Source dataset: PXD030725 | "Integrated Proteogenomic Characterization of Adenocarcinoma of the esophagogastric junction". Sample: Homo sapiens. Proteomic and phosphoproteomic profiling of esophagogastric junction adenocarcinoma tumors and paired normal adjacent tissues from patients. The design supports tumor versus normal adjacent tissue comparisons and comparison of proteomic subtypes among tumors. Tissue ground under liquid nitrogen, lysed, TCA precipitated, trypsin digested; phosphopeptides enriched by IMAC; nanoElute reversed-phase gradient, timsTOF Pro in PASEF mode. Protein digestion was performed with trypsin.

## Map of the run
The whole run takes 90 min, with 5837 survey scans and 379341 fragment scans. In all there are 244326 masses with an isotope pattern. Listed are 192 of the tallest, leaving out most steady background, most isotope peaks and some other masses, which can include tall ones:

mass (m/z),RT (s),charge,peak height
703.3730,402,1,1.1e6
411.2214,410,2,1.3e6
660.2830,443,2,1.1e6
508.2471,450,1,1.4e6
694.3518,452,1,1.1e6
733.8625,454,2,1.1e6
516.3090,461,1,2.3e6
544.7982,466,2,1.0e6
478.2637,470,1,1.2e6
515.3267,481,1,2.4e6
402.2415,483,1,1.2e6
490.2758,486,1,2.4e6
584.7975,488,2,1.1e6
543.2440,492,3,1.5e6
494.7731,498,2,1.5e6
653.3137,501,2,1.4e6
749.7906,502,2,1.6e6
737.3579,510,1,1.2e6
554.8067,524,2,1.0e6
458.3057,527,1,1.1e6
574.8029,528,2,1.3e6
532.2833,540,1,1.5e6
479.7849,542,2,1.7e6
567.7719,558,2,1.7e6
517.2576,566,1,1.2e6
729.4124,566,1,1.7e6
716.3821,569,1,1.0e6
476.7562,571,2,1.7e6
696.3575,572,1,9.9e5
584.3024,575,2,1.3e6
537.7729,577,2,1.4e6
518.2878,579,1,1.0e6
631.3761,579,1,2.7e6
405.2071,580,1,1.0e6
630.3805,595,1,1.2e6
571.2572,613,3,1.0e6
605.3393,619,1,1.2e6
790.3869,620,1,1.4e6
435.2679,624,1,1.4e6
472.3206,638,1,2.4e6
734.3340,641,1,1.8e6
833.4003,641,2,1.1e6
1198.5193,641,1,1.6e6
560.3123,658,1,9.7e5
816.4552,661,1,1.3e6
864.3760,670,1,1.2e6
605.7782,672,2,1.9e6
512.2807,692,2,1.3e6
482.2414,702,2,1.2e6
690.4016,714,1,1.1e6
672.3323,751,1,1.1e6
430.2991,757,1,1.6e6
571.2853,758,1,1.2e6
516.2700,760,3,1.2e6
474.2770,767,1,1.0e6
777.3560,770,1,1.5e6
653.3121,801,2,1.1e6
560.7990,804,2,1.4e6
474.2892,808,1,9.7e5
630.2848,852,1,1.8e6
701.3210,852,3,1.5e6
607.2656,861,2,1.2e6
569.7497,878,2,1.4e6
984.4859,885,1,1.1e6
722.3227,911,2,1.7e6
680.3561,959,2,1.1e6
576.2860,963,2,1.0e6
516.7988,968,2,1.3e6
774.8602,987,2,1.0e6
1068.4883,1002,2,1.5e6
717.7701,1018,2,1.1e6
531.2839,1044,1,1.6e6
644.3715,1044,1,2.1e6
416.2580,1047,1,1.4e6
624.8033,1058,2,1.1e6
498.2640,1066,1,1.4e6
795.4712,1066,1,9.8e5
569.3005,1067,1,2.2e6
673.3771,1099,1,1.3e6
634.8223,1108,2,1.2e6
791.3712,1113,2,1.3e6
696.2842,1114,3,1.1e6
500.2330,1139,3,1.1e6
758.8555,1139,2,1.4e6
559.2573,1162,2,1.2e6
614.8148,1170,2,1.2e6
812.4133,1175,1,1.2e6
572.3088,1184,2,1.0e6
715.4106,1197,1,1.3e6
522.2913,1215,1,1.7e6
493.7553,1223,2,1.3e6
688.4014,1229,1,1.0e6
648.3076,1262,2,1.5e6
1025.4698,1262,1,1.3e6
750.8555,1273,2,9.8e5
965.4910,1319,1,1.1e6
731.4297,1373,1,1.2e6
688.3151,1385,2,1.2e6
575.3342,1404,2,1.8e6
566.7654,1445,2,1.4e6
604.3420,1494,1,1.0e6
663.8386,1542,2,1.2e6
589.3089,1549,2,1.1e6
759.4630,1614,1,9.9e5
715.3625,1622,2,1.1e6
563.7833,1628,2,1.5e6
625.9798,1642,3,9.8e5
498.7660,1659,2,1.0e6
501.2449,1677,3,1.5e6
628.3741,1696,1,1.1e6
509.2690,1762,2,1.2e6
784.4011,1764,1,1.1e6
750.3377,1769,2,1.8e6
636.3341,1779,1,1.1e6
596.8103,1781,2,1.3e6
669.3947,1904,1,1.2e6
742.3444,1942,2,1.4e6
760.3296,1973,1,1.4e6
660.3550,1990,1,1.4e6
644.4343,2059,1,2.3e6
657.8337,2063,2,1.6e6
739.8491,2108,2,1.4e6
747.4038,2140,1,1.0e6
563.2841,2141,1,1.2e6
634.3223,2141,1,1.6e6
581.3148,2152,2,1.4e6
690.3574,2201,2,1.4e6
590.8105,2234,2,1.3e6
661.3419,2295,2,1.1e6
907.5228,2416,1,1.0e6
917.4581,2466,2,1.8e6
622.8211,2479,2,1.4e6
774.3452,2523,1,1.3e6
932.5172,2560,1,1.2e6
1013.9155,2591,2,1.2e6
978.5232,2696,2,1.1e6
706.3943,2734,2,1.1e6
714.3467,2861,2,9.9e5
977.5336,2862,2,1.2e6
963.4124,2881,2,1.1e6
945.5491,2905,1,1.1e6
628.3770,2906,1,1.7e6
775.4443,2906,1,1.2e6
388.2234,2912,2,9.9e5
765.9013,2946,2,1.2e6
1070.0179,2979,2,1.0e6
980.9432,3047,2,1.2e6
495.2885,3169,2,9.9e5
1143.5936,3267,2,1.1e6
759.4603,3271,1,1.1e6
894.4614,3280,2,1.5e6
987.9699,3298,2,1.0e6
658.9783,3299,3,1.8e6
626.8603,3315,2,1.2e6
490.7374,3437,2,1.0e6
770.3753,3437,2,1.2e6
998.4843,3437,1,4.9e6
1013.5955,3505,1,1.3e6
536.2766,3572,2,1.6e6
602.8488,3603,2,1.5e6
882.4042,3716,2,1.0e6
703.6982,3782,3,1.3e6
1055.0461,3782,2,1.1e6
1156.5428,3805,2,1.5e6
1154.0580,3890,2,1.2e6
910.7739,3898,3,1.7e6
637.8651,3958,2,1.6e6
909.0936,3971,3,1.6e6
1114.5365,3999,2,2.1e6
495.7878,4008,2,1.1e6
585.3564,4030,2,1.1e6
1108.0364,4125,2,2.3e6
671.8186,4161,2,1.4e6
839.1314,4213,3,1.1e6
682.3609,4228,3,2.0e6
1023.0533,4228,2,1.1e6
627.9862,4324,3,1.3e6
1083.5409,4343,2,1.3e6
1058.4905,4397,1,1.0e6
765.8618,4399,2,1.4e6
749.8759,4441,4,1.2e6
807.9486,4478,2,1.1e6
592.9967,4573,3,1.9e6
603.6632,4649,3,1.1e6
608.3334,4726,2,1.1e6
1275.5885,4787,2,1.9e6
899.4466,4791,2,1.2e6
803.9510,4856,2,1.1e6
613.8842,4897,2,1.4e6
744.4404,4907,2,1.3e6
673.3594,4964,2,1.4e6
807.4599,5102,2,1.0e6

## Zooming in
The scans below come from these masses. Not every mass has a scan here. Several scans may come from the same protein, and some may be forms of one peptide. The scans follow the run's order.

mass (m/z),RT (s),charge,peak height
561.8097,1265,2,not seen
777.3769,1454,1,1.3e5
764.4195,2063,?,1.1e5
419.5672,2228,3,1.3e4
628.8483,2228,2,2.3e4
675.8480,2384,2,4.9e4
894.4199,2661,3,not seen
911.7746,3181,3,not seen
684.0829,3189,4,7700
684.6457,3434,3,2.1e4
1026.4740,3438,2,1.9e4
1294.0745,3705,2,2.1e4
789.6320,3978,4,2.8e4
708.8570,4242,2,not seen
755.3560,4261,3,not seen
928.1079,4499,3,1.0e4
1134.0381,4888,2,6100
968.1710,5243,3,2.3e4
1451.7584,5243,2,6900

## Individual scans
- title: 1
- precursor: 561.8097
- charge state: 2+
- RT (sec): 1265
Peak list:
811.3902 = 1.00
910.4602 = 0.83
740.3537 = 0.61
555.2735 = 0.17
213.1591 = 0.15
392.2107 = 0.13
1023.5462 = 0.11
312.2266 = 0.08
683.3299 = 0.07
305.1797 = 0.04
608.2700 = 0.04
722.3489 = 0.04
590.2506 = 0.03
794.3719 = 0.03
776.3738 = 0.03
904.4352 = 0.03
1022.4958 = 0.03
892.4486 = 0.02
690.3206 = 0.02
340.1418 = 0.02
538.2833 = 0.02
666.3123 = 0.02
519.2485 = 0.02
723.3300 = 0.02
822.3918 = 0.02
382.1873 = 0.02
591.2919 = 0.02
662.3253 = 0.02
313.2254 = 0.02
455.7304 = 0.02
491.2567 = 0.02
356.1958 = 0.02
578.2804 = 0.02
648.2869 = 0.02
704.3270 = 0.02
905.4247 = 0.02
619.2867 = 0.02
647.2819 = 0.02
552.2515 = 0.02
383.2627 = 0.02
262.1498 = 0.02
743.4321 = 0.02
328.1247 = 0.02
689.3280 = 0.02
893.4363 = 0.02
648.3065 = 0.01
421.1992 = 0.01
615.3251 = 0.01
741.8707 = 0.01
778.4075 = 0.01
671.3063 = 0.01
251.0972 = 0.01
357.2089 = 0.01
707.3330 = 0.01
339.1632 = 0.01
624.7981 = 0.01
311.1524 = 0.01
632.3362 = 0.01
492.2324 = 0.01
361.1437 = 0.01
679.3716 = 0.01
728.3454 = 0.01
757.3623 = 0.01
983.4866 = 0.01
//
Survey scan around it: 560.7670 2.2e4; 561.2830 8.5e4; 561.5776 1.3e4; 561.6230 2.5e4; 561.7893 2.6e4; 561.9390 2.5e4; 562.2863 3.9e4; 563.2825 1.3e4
Identified fragments:
305.1797: y3
392.2107: y4
555.2735: y5
683.3299: y6
740.3537: y7
811.3902: y8
910.4602: y9
455.7304: y9^2
1023.5462: y10
213.1591: b2
312.2266: b3
383.2627: b4
666.3123: y6-NH3
722.3489: y7-H2O
723.3300: y7-NH3
794.3719: y8-NH3
892.4486: y9-H2O
893.4363: y9-NH3
Proposed peptide: VLVAGQYSTGK - 99%
From: EH domain-containing protein 2 (EHD2, Q9NZN4)

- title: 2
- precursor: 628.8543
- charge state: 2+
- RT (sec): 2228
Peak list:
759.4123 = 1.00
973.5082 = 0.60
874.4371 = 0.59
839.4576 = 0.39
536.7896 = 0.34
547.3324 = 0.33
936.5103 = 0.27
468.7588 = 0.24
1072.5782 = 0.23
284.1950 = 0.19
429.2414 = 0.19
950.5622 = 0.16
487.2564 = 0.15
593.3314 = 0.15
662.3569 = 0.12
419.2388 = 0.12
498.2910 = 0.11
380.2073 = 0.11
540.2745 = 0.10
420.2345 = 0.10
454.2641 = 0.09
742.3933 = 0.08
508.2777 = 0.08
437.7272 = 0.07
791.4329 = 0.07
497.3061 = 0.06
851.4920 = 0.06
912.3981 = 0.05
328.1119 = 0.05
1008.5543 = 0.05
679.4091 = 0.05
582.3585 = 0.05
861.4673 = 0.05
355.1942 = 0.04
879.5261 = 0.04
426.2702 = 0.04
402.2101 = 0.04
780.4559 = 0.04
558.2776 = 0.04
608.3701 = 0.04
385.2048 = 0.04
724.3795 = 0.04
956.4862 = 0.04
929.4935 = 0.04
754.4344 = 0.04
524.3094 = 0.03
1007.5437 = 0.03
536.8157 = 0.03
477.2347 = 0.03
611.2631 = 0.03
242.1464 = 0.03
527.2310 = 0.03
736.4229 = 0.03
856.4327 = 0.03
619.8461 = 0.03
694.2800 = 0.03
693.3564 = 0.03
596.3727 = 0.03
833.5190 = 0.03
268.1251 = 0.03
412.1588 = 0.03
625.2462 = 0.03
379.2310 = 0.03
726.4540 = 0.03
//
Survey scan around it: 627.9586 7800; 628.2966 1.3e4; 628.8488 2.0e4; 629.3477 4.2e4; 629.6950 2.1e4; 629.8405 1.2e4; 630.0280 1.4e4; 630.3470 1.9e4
Identified fragments:
419.2388: y3
547.3324: y4
662.3569: y5
759.4123: y6
380.2073: y6^2
874.4371: y7
437.7272: y7^2
973.5082: y8
487.2564: y8^2
1072.5782: y9
536.7896: y9^2
593.3314: y10^2
284.1950: b3
498.2910: b5
402.2101: y3-NH3
742.3933: y6-NH3
856.4327: y7-H2O
956.4862: y8-NH3
619.8461: p-H2O^2
328.1119: int. DPD
Proposed peptide: ALVVDPDKPFR - 99%
From: EH domain-containing protein 2 (EHD2, Q9NZN4)

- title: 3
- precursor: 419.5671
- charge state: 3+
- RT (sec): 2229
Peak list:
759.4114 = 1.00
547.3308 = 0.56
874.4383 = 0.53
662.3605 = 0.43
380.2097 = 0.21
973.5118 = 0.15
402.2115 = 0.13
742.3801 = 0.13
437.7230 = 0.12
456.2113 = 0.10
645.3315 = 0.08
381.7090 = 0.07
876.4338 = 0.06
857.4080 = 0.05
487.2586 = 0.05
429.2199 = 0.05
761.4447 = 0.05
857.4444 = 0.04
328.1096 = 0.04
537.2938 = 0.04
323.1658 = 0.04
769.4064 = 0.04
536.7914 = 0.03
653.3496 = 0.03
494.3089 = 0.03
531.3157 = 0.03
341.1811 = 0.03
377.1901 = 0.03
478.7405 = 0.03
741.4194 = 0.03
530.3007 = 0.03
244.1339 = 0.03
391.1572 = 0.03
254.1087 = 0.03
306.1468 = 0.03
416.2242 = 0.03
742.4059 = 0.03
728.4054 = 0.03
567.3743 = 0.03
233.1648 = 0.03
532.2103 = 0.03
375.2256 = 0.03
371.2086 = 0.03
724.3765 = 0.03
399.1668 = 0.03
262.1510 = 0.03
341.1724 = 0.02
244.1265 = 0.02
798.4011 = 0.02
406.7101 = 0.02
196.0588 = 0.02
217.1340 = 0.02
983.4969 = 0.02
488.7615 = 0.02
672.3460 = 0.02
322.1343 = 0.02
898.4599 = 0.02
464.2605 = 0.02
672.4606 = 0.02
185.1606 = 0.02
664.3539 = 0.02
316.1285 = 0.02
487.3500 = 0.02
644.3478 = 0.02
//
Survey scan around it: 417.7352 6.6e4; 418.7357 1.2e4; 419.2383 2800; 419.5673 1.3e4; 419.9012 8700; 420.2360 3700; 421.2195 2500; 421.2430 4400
The same neutral mass as scan 2, in a different charge state and at about the same time. Recurring here: that scan's y5, y6, y6^2, y7, y7^2, y8, y8^2 and y9^2.
Identified fragments:
547.3308: y4
662.3605: y5
759.4114: y6
380.2097: y6^2
874.4383: y7
437.7230: y7^2
973.5118: y8
487.2586: y8^2
536.7914: y9^2
402.2115: y3-NH3
644.3478: y5-H2O
645.3315: y5-NH3
742.3801: y6-NH3
371.2086: y6-H2O^2
857.4080: y7-NH3
478.7405: y8-NH3^2
244.1265: int. DK
341.1811: int. PDK
537.2938: y9^2 13C
Proposed peptide: ALVVDPDKPFR - 99%
From: EH domain-containing protein 2 (EHD2, Q9NZN4)

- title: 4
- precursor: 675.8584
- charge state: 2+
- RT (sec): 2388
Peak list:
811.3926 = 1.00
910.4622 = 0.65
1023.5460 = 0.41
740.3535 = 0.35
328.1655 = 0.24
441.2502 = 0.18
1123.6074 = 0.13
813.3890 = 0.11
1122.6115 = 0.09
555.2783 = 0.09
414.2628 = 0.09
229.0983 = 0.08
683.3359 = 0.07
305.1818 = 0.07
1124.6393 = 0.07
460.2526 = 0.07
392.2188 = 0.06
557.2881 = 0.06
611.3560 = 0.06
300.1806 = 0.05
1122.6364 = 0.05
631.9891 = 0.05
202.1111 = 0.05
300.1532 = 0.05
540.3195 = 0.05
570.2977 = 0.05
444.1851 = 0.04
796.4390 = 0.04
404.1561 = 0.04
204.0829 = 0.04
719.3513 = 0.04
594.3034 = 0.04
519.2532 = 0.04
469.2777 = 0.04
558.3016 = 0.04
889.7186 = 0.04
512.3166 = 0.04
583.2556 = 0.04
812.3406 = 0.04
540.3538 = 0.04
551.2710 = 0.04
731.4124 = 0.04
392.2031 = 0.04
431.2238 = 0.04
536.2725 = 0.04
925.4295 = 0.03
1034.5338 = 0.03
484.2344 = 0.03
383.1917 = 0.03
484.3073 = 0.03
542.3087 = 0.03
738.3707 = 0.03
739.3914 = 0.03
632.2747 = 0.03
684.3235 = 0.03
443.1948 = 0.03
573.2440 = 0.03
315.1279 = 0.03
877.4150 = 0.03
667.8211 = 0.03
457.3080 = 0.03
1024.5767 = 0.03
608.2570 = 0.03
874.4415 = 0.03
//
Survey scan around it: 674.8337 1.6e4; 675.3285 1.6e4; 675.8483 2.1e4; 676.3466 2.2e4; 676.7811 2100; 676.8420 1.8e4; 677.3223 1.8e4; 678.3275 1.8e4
Relative to scan 1, this peptide measures about 228.10 Da heavier. Recurring here: scan 1's y3, y4, y5, y6, y7, y8, y9 and y10. Shifted by that mass: that scan's b2 to 441.2502 (b4 here), b3 to 540.3195 (b5 here), b4 to 611.3560 (b6 here).
Identified fragments:
305.1818: y3
392.2188: y4
555.2783: y5
683.3359: y6
740.3535: y7
811.3926: y8
910.4622: y9
1023.5460: y10
1122.6115: y11
229.0983: b2
328.1655: b3
441.2502: b4
540.3195: b5
611.3560: b6
796.4390: b8
Proposed peptide: PMVLVAGQYSTGK - 99%
From: EH domain-containing protein 2 (EHD2, Q9NZN4)

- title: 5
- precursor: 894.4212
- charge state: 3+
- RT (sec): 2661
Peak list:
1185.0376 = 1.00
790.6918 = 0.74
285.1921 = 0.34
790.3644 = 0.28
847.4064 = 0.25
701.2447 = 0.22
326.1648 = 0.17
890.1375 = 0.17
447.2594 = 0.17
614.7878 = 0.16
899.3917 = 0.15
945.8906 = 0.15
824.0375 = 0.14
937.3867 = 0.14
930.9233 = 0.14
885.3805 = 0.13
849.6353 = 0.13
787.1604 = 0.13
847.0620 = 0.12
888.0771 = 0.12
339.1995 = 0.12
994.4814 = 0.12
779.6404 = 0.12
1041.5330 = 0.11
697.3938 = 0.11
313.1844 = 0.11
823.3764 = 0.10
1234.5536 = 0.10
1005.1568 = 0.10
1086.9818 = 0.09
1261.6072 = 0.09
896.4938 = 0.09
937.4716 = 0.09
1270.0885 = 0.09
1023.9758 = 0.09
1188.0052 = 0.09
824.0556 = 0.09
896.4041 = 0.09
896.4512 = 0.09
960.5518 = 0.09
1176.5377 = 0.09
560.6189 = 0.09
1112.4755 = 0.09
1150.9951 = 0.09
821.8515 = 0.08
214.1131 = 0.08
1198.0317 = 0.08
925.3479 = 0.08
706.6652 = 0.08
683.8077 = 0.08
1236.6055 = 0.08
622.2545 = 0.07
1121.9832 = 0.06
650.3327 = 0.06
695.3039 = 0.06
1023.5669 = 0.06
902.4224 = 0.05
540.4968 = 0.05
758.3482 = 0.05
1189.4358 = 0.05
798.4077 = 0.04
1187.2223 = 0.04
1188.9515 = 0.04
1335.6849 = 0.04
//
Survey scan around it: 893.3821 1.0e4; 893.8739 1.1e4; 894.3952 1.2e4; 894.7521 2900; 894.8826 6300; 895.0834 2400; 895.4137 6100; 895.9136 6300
Identified fragments:
937.3867: y8
1086.9818: y18^2
1185.0376: y20^2
1234.5536: y21^2
1270.0885: y22^2
847.0620: y22^3
313.1844: b4
994.4814: b18^2
1176.5377: y20-NH3^2
896.4512: b9-NH3
285.1921: a4
339.1995: int. AAVP
Proposed peptide: AAAVPVEFQEHHLSEVQN[+0.9840]MASEEK - 50% or AAAVPVEFQEHHLSEVQ[+0.9840]NMASEEK - 30%
Localization is not certain.
From: Isocitrate dehydrogenase [NAD] subunit beta, mitochondrial (IDH3B, O43837), if the peptide is right

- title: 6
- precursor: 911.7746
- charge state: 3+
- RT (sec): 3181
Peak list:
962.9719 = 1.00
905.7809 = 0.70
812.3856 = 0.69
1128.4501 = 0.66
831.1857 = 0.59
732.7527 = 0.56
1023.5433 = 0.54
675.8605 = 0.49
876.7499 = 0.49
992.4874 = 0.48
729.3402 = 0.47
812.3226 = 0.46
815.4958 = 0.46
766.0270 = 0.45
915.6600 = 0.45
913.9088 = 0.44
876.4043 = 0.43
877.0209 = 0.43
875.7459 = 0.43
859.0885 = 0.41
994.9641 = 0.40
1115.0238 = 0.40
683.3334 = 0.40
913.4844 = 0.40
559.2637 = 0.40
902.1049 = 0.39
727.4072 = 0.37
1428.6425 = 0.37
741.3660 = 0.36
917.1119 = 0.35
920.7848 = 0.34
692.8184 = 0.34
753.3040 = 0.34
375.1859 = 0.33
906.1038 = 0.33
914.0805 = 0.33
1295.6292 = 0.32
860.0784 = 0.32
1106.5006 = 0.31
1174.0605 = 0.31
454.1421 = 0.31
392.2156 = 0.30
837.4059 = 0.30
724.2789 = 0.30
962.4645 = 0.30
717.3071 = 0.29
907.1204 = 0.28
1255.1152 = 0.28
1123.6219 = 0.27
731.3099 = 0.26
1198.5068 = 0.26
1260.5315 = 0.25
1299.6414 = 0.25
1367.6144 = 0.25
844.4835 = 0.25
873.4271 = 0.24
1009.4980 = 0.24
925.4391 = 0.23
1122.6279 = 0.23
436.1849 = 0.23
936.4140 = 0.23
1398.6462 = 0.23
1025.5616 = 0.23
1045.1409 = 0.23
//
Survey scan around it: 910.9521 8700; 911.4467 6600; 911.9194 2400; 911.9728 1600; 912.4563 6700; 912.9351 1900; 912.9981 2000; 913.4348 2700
Relative to scan 4, the neutral mass is about 1382.60 Da heavier. The peaks in common include that scan's y4, y6, y10 and y11.
Identified fragments:
392.2156: y4
683.3334: y6
1023.5433: y10
1122.6279: y11
675.8605: y13^2
992.4874: y19^2
1255.1152: y24^2
936.4140: b9
1198.5068: b11
375.1859: y4-NH3
905.7809: p-H2O^3
906.1038: p-NH3^3
1123.6219: y11 13C
Proposed peptide: HSPALEDADFDGKPMVLVAGQYSTGK - 75%
From: EH domain-containing protein 2 (EHD2, Q9NZN4), if the peptide is right

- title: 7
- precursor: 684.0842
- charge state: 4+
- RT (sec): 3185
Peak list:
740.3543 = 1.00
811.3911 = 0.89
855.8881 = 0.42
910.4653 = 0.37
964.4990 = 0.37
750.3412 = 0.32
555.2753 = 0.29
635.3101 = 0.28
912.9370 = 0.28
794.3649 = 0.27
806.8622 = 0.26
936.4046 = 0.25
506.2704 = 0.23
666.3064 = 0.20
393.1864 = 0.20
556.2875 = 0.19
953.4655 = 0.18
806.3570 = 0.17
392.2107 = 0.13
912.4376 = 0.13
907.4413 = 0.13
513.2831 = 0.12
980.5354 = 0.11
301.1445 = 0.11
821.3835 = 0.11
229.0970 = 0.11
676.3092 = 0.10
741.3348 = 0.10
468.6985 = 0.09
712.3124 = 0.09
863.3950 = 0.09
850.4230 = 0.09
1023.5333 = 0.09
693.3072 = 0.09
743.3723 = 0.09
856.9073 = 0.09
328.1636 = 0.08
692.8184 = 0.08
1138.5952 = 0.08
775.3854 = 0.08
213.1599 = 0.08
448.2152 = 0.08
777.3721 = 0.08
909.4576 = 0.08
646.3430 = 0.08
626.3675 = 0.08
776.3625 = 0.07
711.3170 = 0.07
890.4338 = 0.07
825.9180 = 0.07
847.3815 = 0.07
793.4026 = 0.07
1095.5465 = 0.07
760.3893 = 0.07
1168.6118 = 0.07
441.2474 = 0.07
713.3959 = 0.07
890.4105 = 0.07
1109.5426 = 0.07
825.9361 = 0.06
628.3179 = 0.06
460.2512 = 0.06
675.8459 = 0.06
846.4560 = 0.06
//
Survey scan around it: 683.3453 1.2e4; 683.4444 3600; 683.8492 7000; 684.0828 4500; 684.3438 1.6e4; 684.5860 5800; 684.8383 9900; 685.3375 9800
Relative to scan 4, this peptide measures about 1382.61 Da heavier. Shared peaks include that scan's y4, y5, y7, y8, y9 and y10.
Identified fragments:
392.2107: y4
555.2753: y5
740.3543: y7
811.3911: y8
910.4653: y9
1023.5333: y10
675.8459: y13^2
825.9361: y16^2
393.1864: b4
506.2704: b5
635.3101: b6
750.3412: b7
821.3835: b8
936.4046: b9
468.6985: b9^2
806.3570: b15^2
855.8881: b16^2
912.4376: b17^2
666.3064: y6-NH3
794.3649: y8-NH3
847.3815: b16-NH3^2
953.4655: b18-NH3^2
213.1599: int. VL
448.2152: int. FDGK
806.8622: b15^2 13C
912.9370: b17^2 13C
Proposed peptide: HSPALEDADFDGKPMVLVAGQYSTGK - 99%
From: EH domain-containing protein 2 (EHD2, Q9NZN4)

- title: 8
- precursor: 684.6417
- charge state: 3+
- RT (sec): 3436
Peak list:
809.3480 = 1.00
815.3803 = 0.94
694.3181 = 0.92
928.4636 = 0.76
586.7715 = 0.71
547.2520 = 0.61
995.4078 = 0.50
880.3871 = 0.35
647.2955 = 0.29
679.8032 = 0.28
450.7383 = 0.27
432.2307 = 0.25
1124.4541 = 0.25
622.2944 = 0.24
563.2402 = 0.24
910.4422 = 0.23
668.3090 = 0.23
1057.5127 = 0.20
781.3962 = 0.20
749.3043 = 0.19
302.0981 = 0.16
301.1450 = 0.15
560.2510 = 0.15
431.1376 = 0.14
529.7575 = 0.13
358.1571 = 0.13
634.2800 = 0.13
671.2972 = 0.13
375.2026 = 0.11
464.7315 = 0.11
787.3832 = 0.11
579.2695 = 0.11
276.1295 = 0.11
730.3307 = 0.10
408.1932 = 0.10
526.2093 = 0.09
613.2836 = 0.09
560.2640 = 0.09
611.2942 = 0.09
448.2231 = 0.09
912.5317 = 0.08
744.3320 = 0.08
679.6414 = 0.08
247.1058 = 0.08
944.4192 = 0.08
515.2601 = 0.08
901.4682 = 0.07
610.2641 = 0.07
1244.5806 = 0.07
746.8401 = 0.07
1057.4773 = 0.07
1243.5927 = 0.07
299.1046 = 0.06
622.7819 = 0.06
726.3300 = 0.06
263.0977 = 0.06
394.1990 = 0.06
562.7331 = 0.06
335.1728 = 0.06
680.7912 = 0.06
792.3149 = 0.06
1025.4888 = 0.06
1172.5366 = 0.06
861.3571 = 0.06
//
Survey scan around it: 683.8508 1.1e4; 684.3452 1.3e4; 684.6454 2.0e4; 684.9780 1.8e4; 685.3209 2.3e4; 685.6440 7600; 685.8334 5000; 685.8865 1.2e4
Identified fragments:
375.2026: y3
432.2307: y4
547.2520: y5
694.3181: y6
809.3480: y7
880.3871: y8
995.4078: y9
1124.4541: y10
562.7331: y10^2
746.8401: y14^2
276.1295: b3
560.2640: b5
647.2955: b6
744.3320: b7
815.3803: b8
408.1932: b8^2
928.4636: b9
464.7315: b9^2
1057.5127: b10
1172.5366: b11
586.7715: b11^2
1243.5927: b12
622.2944: b12^2
679.8032: b13^2
792.3149: y7-NH3
610.2641: y11-H2O^2
944.4192: y18-NH3^2
726.3300: b7-H2O
910.4422: b9-H2O
613.2836: b12-H2O^2
787.3832: a8
302.0981: int. DAD
431.1376: int. EDAD
Proposed peptide: FGAFHSPALEDADFDGKPM - 99%
From: EH domain-containing protein 2 (EHD2, Q9NZN4)

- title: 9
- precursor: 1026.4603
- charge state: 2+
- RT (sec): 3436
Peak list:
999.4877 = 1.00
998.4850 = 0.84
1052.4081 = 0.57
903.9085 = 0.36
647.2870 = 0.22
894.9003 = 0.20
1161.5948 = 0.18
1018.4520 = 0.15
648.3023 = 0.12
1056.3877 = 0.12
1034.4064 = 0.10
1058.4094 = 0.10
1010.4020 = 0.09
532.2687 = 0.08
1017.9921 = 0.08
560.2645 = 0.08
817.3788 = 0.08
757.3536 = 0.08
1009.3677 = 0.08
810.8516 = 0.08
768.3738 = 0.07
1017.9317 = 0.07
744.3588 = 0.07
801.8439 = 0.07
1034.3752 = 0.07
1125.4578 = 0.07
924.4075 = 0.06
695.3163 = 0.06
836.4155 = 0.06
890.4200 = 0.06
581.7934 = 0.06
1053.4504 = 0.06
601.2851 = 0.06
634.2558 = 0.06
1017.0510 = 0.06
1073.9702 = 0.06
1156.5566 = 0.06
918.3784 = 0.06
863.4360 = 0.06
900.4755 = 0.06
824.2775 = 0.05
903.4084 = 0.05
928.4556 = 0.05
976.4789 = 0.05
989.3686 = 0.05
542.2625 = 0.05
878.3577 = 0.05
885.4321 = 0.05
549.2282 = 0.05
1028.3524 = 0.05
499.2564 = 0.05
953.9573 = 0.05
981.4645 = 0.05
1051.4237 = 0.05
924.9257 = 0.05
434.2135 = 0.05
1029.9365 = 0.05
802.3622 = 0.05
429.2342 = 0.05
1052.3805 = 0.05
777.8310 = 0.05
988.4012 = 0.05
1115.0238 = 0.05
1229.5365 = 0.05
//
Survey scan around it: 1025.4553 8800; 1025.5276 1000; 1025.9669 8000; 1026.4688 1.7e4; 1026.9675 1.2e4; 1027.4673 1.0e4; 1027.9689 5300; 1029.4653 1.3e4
Identified fragments:
924.4075: y17^2
560.2645: b5
647.2870: b6
744.3588: b7
928.4556: b9
810.8516: b15^2
903.4084: b17^2
801.8439: b15-H2O^2
894.9003: b17-NH3^2
532.2687: a5
900.4755: a9
1017.9317: p-NH3^2
Proposed peptide: FGAFHSPALEDADFDGKPM - 50%
From: EH domain-containing protein 2 (EHD2, Q9NZN4), if the peptide is right

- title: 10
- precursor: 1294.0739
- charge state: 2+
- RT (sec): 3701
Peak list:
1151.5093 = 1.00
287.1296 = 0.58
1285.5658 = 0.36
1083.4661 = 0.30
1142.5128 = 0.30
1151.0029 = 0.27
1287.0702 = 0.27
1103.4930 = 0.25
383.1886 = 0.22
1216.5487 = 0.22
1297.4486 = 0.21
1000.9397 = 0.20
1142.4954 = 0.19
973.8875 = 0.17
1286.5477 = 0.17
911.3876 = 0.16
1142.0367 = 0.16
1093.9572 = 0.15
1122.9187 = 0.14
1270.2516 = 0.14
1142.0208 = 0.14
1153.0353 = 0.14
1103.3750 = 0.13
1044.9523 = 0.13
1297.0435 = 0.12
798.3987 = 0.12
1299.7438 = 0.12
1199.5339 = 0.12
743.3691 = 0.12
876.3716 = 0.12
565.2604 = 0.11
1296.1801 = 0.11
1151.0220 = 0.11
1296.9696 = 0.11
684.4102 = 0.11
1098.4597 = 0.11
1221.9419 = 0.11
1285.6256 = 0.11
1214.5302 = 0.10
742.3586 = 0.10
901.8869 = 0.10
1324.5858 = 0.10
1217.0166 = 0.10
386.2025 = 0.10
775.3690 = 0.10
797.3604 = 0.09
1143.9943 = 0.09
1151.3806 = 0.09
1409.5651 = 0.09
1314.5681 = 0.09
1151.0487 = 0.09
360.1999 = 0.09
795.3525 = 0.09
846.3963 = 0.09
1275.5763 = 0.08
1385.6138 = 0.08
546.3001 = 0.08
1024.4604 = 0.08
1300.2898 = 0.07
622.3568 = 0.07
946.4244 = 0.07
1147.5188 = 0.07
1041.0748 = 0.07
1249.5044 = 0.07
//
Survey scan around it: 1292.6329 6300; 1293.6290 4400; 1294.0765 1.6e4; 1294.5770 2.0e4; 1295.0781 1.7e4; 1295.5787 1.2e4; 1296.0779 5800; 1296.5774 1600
Identified fragments:
287.1296: y3
386.2025: y4
946.4244: y10
1083.4661: y11
1214.5302: y12
742.3586: y15^2
383.1886: b4
797.3604: b8
1151.0029: b22^2
1199.5339: b23^2
1093.9572: y21-H2O^2
1142.0208: b22-H2O^2
1285.5658: p-NH3^2
1142.5128: b22-H2O^2 13C
Proposed peptide: VGPEPTTDC[+57.0215]FVAVMHGDTEGTVPGN - 85%
From: EH domain-containing protein 2 (EHD2, Q9NZN4)

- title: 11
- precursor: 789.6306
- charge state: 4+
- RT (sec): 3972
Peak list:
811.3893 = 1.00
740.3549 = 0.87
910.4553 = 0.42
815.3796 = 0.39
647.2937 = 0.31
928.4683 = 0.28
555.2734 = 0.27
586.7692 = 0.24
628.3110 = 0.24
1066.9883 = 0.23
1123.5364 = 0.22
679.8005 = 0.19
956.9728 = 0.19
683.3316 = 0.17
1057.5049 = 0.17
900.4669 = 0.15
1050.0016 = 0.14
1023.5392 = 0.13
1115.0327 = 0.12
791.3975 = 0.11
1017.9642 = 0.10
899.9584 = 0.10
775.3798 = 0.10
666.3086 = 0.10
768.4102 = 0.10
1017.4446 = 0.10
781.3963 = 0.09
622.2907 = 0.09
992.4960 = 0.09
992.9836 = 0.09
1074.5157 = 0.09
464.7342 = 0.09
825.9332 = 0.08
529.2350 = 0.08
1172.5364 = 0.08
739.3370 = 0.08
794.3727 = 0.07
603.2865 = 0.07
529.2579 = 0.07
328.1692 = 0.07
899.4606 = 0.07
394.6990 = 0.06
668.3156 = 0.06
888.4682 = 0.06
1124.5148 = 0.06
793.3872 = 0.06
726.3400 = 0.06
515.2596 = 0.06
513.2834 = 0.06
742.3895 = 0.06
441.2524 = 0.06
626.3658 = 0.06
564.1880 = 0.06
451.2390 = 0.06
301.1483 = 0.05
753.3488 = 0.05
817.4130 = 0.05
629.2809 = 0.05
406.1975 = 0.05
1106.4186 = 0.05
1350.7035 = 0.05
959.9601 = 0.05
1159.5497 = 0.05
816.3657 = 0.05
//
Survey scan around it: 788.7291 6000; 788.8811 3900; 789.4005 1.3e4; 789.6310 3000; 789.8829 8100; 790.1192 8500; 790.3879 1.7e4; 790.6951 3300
Compared with scan 7, the neutral mass is about 422.19 Da heavier. The peaks in common include scan 7's y5, y7, y8, y9, y10 and y16^2. Shifted by that mass, divided by the ion's charge: scan 7's b4 to 815.3796 (b8 here), b5 to 928.4683 (b9 here), b6 to 1057.5049 (b10 here), b7 to 1172.5364 (b11 here), b9^2 to 679.8005 (b13^2 here).
Identified fragments:
555.2734: y5
683.3316: y6
740.3549: y7
811.3893: y8
406.1975: y8^2
910.4553: y9
1023.5392: y10
1350.7035: y13
768.4102: y15^2
825.9332: y16^2
899.4606: y17^2
956.9728: y18^2
992.4960: y19^2
1050.0016: y20^2
647.2937: b6
815.3796: b8
928.4683: b9
464.7342: b9^2
1057.5049: b10
529.2579: b10^2
1172.5364: b11
586.7692: b11^2
622.2907: b12^2
679.8005: b13^2
1017.4446: b19^2
1066.9883: b20^2
1123.5364: b21^2
666.3086: y6-NH3
793.3872: y8-H2O
794.3727: y8-NH3
817.4130: y16-NH3^2
629.2809: b6-H2O
726.3400: b7-H2O
1115.0327: b21-NH3^2
900.4669: a9
301.1483: int. DGK
328.1692: int. PMV
441.2524: int. PMVL
899.9584: y17^2 13C
Proposed peptide: FGAFHSPALEDADFDGKPMVLVAGQYSTGK - 99%
From: EH domain-containing protein 2 (EHD2, Q9NZN4)

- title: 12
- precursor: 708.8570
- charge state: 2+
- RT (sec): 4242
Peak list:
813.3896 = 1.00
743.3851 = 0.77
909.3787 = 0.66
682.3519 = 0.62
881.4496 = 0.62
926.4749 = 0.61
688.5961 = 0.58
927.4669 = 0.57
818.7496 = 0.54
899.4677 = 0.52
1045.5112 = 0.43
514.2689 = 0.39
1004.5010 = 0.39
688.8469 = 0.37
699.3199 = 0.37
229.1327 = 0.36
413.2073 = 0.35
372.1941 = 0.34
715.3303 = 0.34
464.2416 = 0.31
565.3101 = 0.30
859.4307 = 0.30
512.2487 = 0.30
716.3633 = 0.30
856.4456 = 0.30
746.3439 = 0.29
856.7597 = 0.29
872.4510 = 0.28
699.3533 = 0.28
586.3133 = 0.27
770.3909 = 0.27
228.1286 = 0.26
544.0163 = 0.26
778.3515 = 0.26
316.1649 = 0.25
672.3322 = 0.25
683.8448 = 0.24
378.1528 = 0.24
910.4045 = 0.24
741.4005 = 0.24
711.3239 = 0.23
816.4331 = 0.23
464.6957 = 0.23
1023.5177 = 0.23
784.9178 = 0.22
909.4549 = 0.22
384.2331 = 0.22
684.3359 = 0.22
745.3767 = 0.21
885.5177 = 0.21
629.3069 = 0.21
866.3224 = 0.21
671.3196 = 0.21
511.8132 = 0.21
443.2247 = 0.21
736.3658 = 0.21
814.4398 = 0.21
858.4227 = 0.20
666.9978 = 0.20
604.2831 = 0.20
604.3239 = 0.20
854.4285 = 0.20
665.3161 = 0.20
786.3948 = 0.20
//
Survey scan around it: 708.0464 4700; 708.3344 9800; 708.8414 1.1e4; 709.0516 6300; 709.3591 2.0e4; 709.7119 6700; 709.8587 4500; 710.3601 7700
Identified fragments:
378.1528: y4
604.3239: y6
1004.5010: y10
228.1286: b2
413.2073: b4
682.3519: b7
813.3896: b8
926.4749: b9
586.3133: y6-H2O
665.3161: b7-NH3
909.4549: b9-NH3
Proposed peptide: NIANPTAMLLSASN - 70%
From: Isocitrate dehydrogenase [NAD] subunit beta, mitochondrial (IDH3B, O43837), if the peptide is right

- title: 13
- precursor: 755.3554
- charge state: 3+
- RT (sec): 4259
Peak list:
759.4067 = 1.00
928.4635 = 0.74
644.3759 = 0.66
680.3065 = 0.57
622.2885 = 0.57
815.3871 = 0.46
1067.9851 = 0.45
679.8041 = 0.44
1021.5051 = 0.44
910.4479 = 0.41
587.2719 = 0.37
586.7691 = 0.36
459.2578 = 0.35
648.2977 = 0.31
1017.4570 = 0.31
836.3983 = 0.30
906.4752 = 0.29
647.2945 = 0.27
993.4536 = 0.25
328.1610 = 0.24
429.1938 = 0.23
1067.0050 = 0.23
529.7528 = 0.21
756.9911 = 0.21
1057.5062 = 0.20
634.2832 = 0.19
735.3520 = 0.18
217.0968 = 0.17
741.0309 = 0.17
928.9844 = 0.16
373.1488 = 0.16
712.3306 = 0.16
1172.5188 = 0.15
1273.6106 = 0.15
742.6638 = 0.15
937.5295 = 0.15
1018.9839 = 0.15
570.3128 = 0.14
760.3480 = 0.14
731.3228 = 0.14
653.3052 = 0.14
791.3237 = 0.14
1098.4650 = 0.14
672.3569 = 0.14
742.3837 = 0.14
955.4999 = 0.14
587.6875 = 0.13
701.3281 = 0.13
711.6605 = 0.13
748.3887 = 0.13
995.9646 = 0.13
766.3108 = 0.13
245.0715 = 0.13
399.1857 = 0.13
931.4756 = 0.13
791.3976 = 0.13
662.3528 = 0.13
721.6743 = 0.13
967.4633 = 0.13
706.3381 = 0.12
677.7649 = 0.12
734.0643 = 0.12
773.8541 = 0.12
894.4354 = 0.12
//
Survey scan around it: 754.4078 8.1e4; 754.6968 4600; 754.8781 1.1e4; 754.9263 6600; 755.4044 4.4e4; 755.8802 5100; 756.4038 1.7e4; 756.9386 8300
Against scan 8, the neutral mass is about 212.14 Da heavier. The peaks in common include scan 8's b6, b8, b9, b10, b11, b11^2, b12^2 and b13^2. Shifted by that mass: that scan's y4 to 644.3759 (y6 here), y5 to 759.4067 (y7 here), y6 to 906.4752 (y8 here), y7 to 1021.5051 (y9 here).
Identified fragments:
459.2578: y4
644.3759: y6
759.4067: y7
906.4752: y8
1021.5051: y9
706.3381: y20^3
647.2945: b6
815.3871: b8
928.4635: b9
1057.5062: b10
1172.5188: b11
586.7691: b11^2
622.2885: b12^2
679.8041: b13^2
1017.4570: b19^2
1067.0050: b20^2
742.3837: y7-NH3
399.1857: b8-H2O^2
910.4479: b9-H2O
587.2719: b11^2 13C
680.3065: b13^2 13C
Proposed peptide: FGAFHSPALEDADFDGKPMVL - 99%
From: EH domain-containing protein 2 (EHD2, Q9NZN4)

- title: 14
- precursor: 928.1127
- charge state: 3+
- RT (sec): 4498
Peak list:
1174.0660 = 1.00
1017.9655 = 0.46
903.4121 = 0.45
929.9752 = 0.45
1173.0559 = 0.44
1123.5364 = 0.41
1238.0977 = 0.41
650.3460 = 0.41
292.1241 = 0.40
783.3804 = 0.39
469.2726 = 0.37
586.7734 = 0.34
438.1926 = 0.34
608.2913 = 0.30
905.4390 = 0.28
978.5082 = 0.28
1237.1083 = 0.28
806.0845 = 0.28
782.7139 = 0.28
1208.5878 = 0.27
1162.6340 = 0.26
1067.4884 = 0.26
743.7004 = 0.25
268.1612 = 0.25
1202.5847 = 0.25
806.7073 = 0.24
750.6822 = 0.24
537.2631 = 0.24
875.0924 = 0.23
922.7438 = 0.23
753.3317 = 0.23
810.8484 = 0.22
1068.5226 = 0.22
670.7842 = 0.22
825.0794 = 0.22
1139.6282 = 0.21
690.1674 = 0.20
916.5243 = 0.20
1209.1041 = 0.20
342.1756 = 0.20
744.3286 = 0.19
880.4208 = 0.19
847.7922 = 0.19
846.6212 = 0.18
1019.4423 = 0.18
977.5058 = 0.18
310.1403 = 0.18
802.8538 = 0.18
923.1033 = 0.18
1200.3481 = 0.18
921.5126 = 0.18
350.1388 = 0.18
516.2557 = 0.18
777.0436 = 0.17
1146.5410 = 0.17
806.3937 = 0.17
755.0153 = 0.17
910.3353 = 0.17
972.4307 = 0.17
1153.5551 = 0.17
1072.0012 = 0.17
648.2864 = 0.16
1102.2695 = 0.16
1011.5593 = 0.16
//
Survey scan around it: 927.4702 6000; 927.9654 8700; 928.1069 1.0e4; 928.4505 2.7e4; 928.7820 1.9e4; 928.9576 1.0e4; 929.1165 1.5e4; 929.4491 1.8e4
Against scan 11, this peptide measures about 373.18 Da lighter. Recurring here: scan 11's b11^2 and b21^2. Moved by the same mass: scan 11's y13 to 977.5058 (y9 here).
Identified fragments:
310.1403: y2
438.1926: y4
537.2631: y5
650.3460: y6
977.5058: y9
1162.6340: y11
1068.5226: y20^2
586.7734: b11^2
753.3317: b14^2
810.8484: b15^2
903.4121: b17^2
1123.5364: b21^2
1173.0559: b22^2
1208.5878: b23^2
1237.1083: b24^2
350.1388: y3-NH3
744.3286: b14-H2O^2
Proposed peptide: FGAFHSPALEDADFDGKPMVLVAGQY - 90%
From: EH domain-containing protein 2 (EHD2, Q9NZN4)

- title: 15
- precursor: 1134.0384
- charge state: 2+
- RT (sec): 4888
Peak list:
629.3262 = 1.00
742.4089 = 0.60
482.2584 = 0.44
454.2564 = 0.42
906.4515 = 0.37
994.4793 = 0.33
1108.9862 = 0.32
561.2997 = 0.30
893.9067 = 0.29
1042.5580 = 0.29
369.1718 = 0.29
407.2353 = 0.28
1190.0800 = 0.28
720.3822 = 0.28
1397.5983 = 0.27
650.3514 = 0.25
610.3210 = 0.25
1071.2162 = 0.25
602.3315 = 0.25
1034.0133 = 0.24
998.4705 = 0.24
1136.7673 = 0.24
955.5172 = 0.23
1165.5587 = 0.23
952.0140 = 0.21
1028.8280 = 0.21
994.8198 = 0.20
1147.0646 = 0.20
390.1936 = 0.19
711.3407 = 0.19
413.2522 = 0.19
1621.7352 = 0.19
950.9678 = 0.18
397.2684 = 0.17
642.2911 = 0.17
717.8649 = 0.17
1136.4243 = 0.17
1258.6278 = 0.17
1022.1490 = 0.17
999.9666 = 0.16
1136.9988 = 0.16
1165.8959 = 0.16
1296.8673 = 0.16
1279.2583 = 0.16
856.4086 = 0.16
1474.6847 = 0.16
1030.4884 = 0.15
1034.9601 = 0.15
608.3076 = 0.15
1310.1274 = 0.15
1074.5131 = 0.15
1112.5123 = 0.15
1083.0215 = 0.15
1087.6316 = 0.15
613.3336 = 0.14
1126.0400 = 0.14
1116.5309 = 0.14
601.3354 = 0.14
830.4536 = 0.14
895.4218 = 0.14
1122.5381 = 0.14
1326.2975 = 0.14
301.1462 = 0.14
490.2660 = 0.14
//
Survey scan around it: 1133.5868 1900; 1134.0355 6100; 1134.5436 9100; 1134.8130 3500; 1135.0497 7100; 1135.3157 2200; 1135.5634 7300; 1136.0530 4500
Identified fragments:
407.2353: y3
720.3822: y6
1397.5983: y11
369.1718: b4
482.2584: b5
629.3262: b6
742.4089: b7
1030.4884: b9
390.1936: y3-NH3
1621.7352: y13-NH3
Proposed peptide: [+26.0157]-LGDGLFLQC[+57.0215]C[+57.0215]EEVAELYPK - 40%
From: Isocitrate dehydrogenase [NAD] subunit beta, mitochondrial (IDH3B, O43837), if the peptide is right

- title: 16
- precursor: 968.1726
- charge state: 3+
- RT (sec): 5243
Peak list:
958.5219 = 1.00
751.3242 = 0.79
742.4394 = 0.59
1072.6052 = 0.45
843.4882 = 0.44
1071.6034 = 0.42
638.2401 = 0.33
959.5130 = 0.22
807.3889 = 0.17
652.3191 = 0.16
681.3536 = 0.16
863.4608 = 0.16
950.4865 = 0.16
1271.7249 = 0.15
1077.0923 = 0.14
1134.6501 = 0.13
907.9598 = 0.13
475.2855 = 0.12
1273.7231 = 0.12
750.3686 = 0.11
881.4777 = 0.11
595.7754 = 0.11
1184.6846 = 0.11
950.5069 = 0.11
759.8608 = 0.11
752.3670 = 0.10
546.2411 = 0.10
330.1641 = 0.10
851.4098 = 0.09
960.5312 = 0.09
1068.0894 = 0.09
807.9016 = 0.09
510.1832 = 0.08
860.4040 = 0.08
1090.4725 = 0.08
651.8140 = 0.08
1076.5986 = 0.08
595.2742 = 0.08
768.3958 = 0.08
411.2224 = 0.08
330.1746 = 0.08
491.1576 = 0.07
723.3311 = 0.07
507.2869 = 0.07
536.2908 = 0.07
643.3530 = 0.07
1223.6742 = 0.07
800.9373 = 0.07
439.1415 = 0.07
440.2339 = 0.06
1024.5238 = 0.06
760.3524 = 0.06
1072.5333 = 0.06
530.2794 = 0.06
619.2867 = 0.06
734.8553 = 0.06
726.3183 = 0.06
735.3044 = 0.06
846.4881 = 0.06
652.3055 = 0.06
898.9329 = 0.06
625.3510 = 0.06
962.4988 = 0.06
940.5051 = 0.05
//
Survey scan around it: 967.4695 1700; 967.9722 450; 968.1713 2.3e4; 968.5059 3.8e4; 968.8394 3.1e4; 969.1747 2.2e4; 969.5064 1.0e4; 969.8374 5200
Identified fragments:
475.2855: y5
742.4394: y8
843.4882: y9
958.5219: y10
1071.6034: y11
1184.6846: y12
1271.7249: y13
800.9373: y16^2
1076.5986: y21^2
439.1415: b3
510.1832: b4
638.2401: b5
751.3242: b6
1090.4725: b9
940.5051: y10-H2O
1068.0894: y21-NH3^2
1223.6742: y24-H2O^2
723.3311: a6
962.4988: p-NH3^3
330.1641: int. LES
681.3536: int. PNQVLE
1072.6052: y11 13C
1077.0923: y21^2 13C
Proposed peptide: FMC[+57.0215]AQLPNQVLESISIIDTPGILSGAK - 99%
From: EH domain-containing protein 2 (EHD2, Q9NZN4)

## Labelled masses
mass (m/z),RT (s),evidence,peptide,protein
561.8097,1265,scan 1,VLVAGQYSTGK,EHD2
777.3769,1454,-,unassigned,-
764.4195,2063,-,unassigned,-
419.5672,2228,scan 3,ALVVDPDKPFR,EHD2
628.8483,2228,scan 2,ALVVDPDKPFR,EHD2
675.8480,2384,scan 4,PMVLVAGQYSTGK,EHD2
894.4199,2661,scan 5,AAAVPVEFQEHHLSEVQN[+0.9840]MASEEK (uncertain),"IDH3B, if the peptide is right"
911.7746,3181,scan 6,HSPALEDADFDGKPMVLVAGQYSTGK (uncertain),"EHD2, if the peptide is right"
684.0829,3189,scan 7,HSPALEDADFDGKPMVLVAGQYSTGK,EHD2
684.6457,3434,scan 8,FGAFHSPALEDADFDGKPM,EHD2
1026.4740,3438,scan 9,FGAFHSPALEDADFDGKPM (only a guess),"EHD2, if the peptide is right"
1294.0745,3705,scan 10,VGPEPTTDC[+57.0215]FVAVMHGDTEGTVPGN,EHD2
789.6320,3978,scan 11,FGAFHSPALEDADFDGKPMVLVAGQYSTGK,EHD2
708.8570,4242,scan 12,NIANPTAMLLSASN (uncertain),"IDH3B, if the peptide is right"
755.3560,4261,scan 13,FGAFHSPALEDADFDGKPMVL,EHD2
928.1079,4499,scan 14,FGAFHSPALEDADFDGKPMVLVAGQY,EHD2
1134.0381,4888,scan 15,[+26.0157]-LGDGLFLQC[+57.0215]C[+57.0215]EEVAELYPK (only a guess),"IDH3B, if the peptide is right"
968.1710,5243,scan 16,FMC[+57.0215]AQLPNQVLESISIIDTPGILSGAK,EHD2
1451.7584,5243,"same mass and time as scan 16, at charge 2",FMC[+57.0215]AQLPNQVLESISIIDTPGILSGAK,EHD2

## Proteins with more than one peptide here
- Scans 1, 2, 3, 4, 7, 8, 10, 11, 13, 14 and 16: 10 peptides of EH domain-containing protein 2 (EHD2, Q9NZN4). These scans cover residues 42-71, 88-123 and 136-162 of its 543 residues. Scans 6 and 9 may belong here too.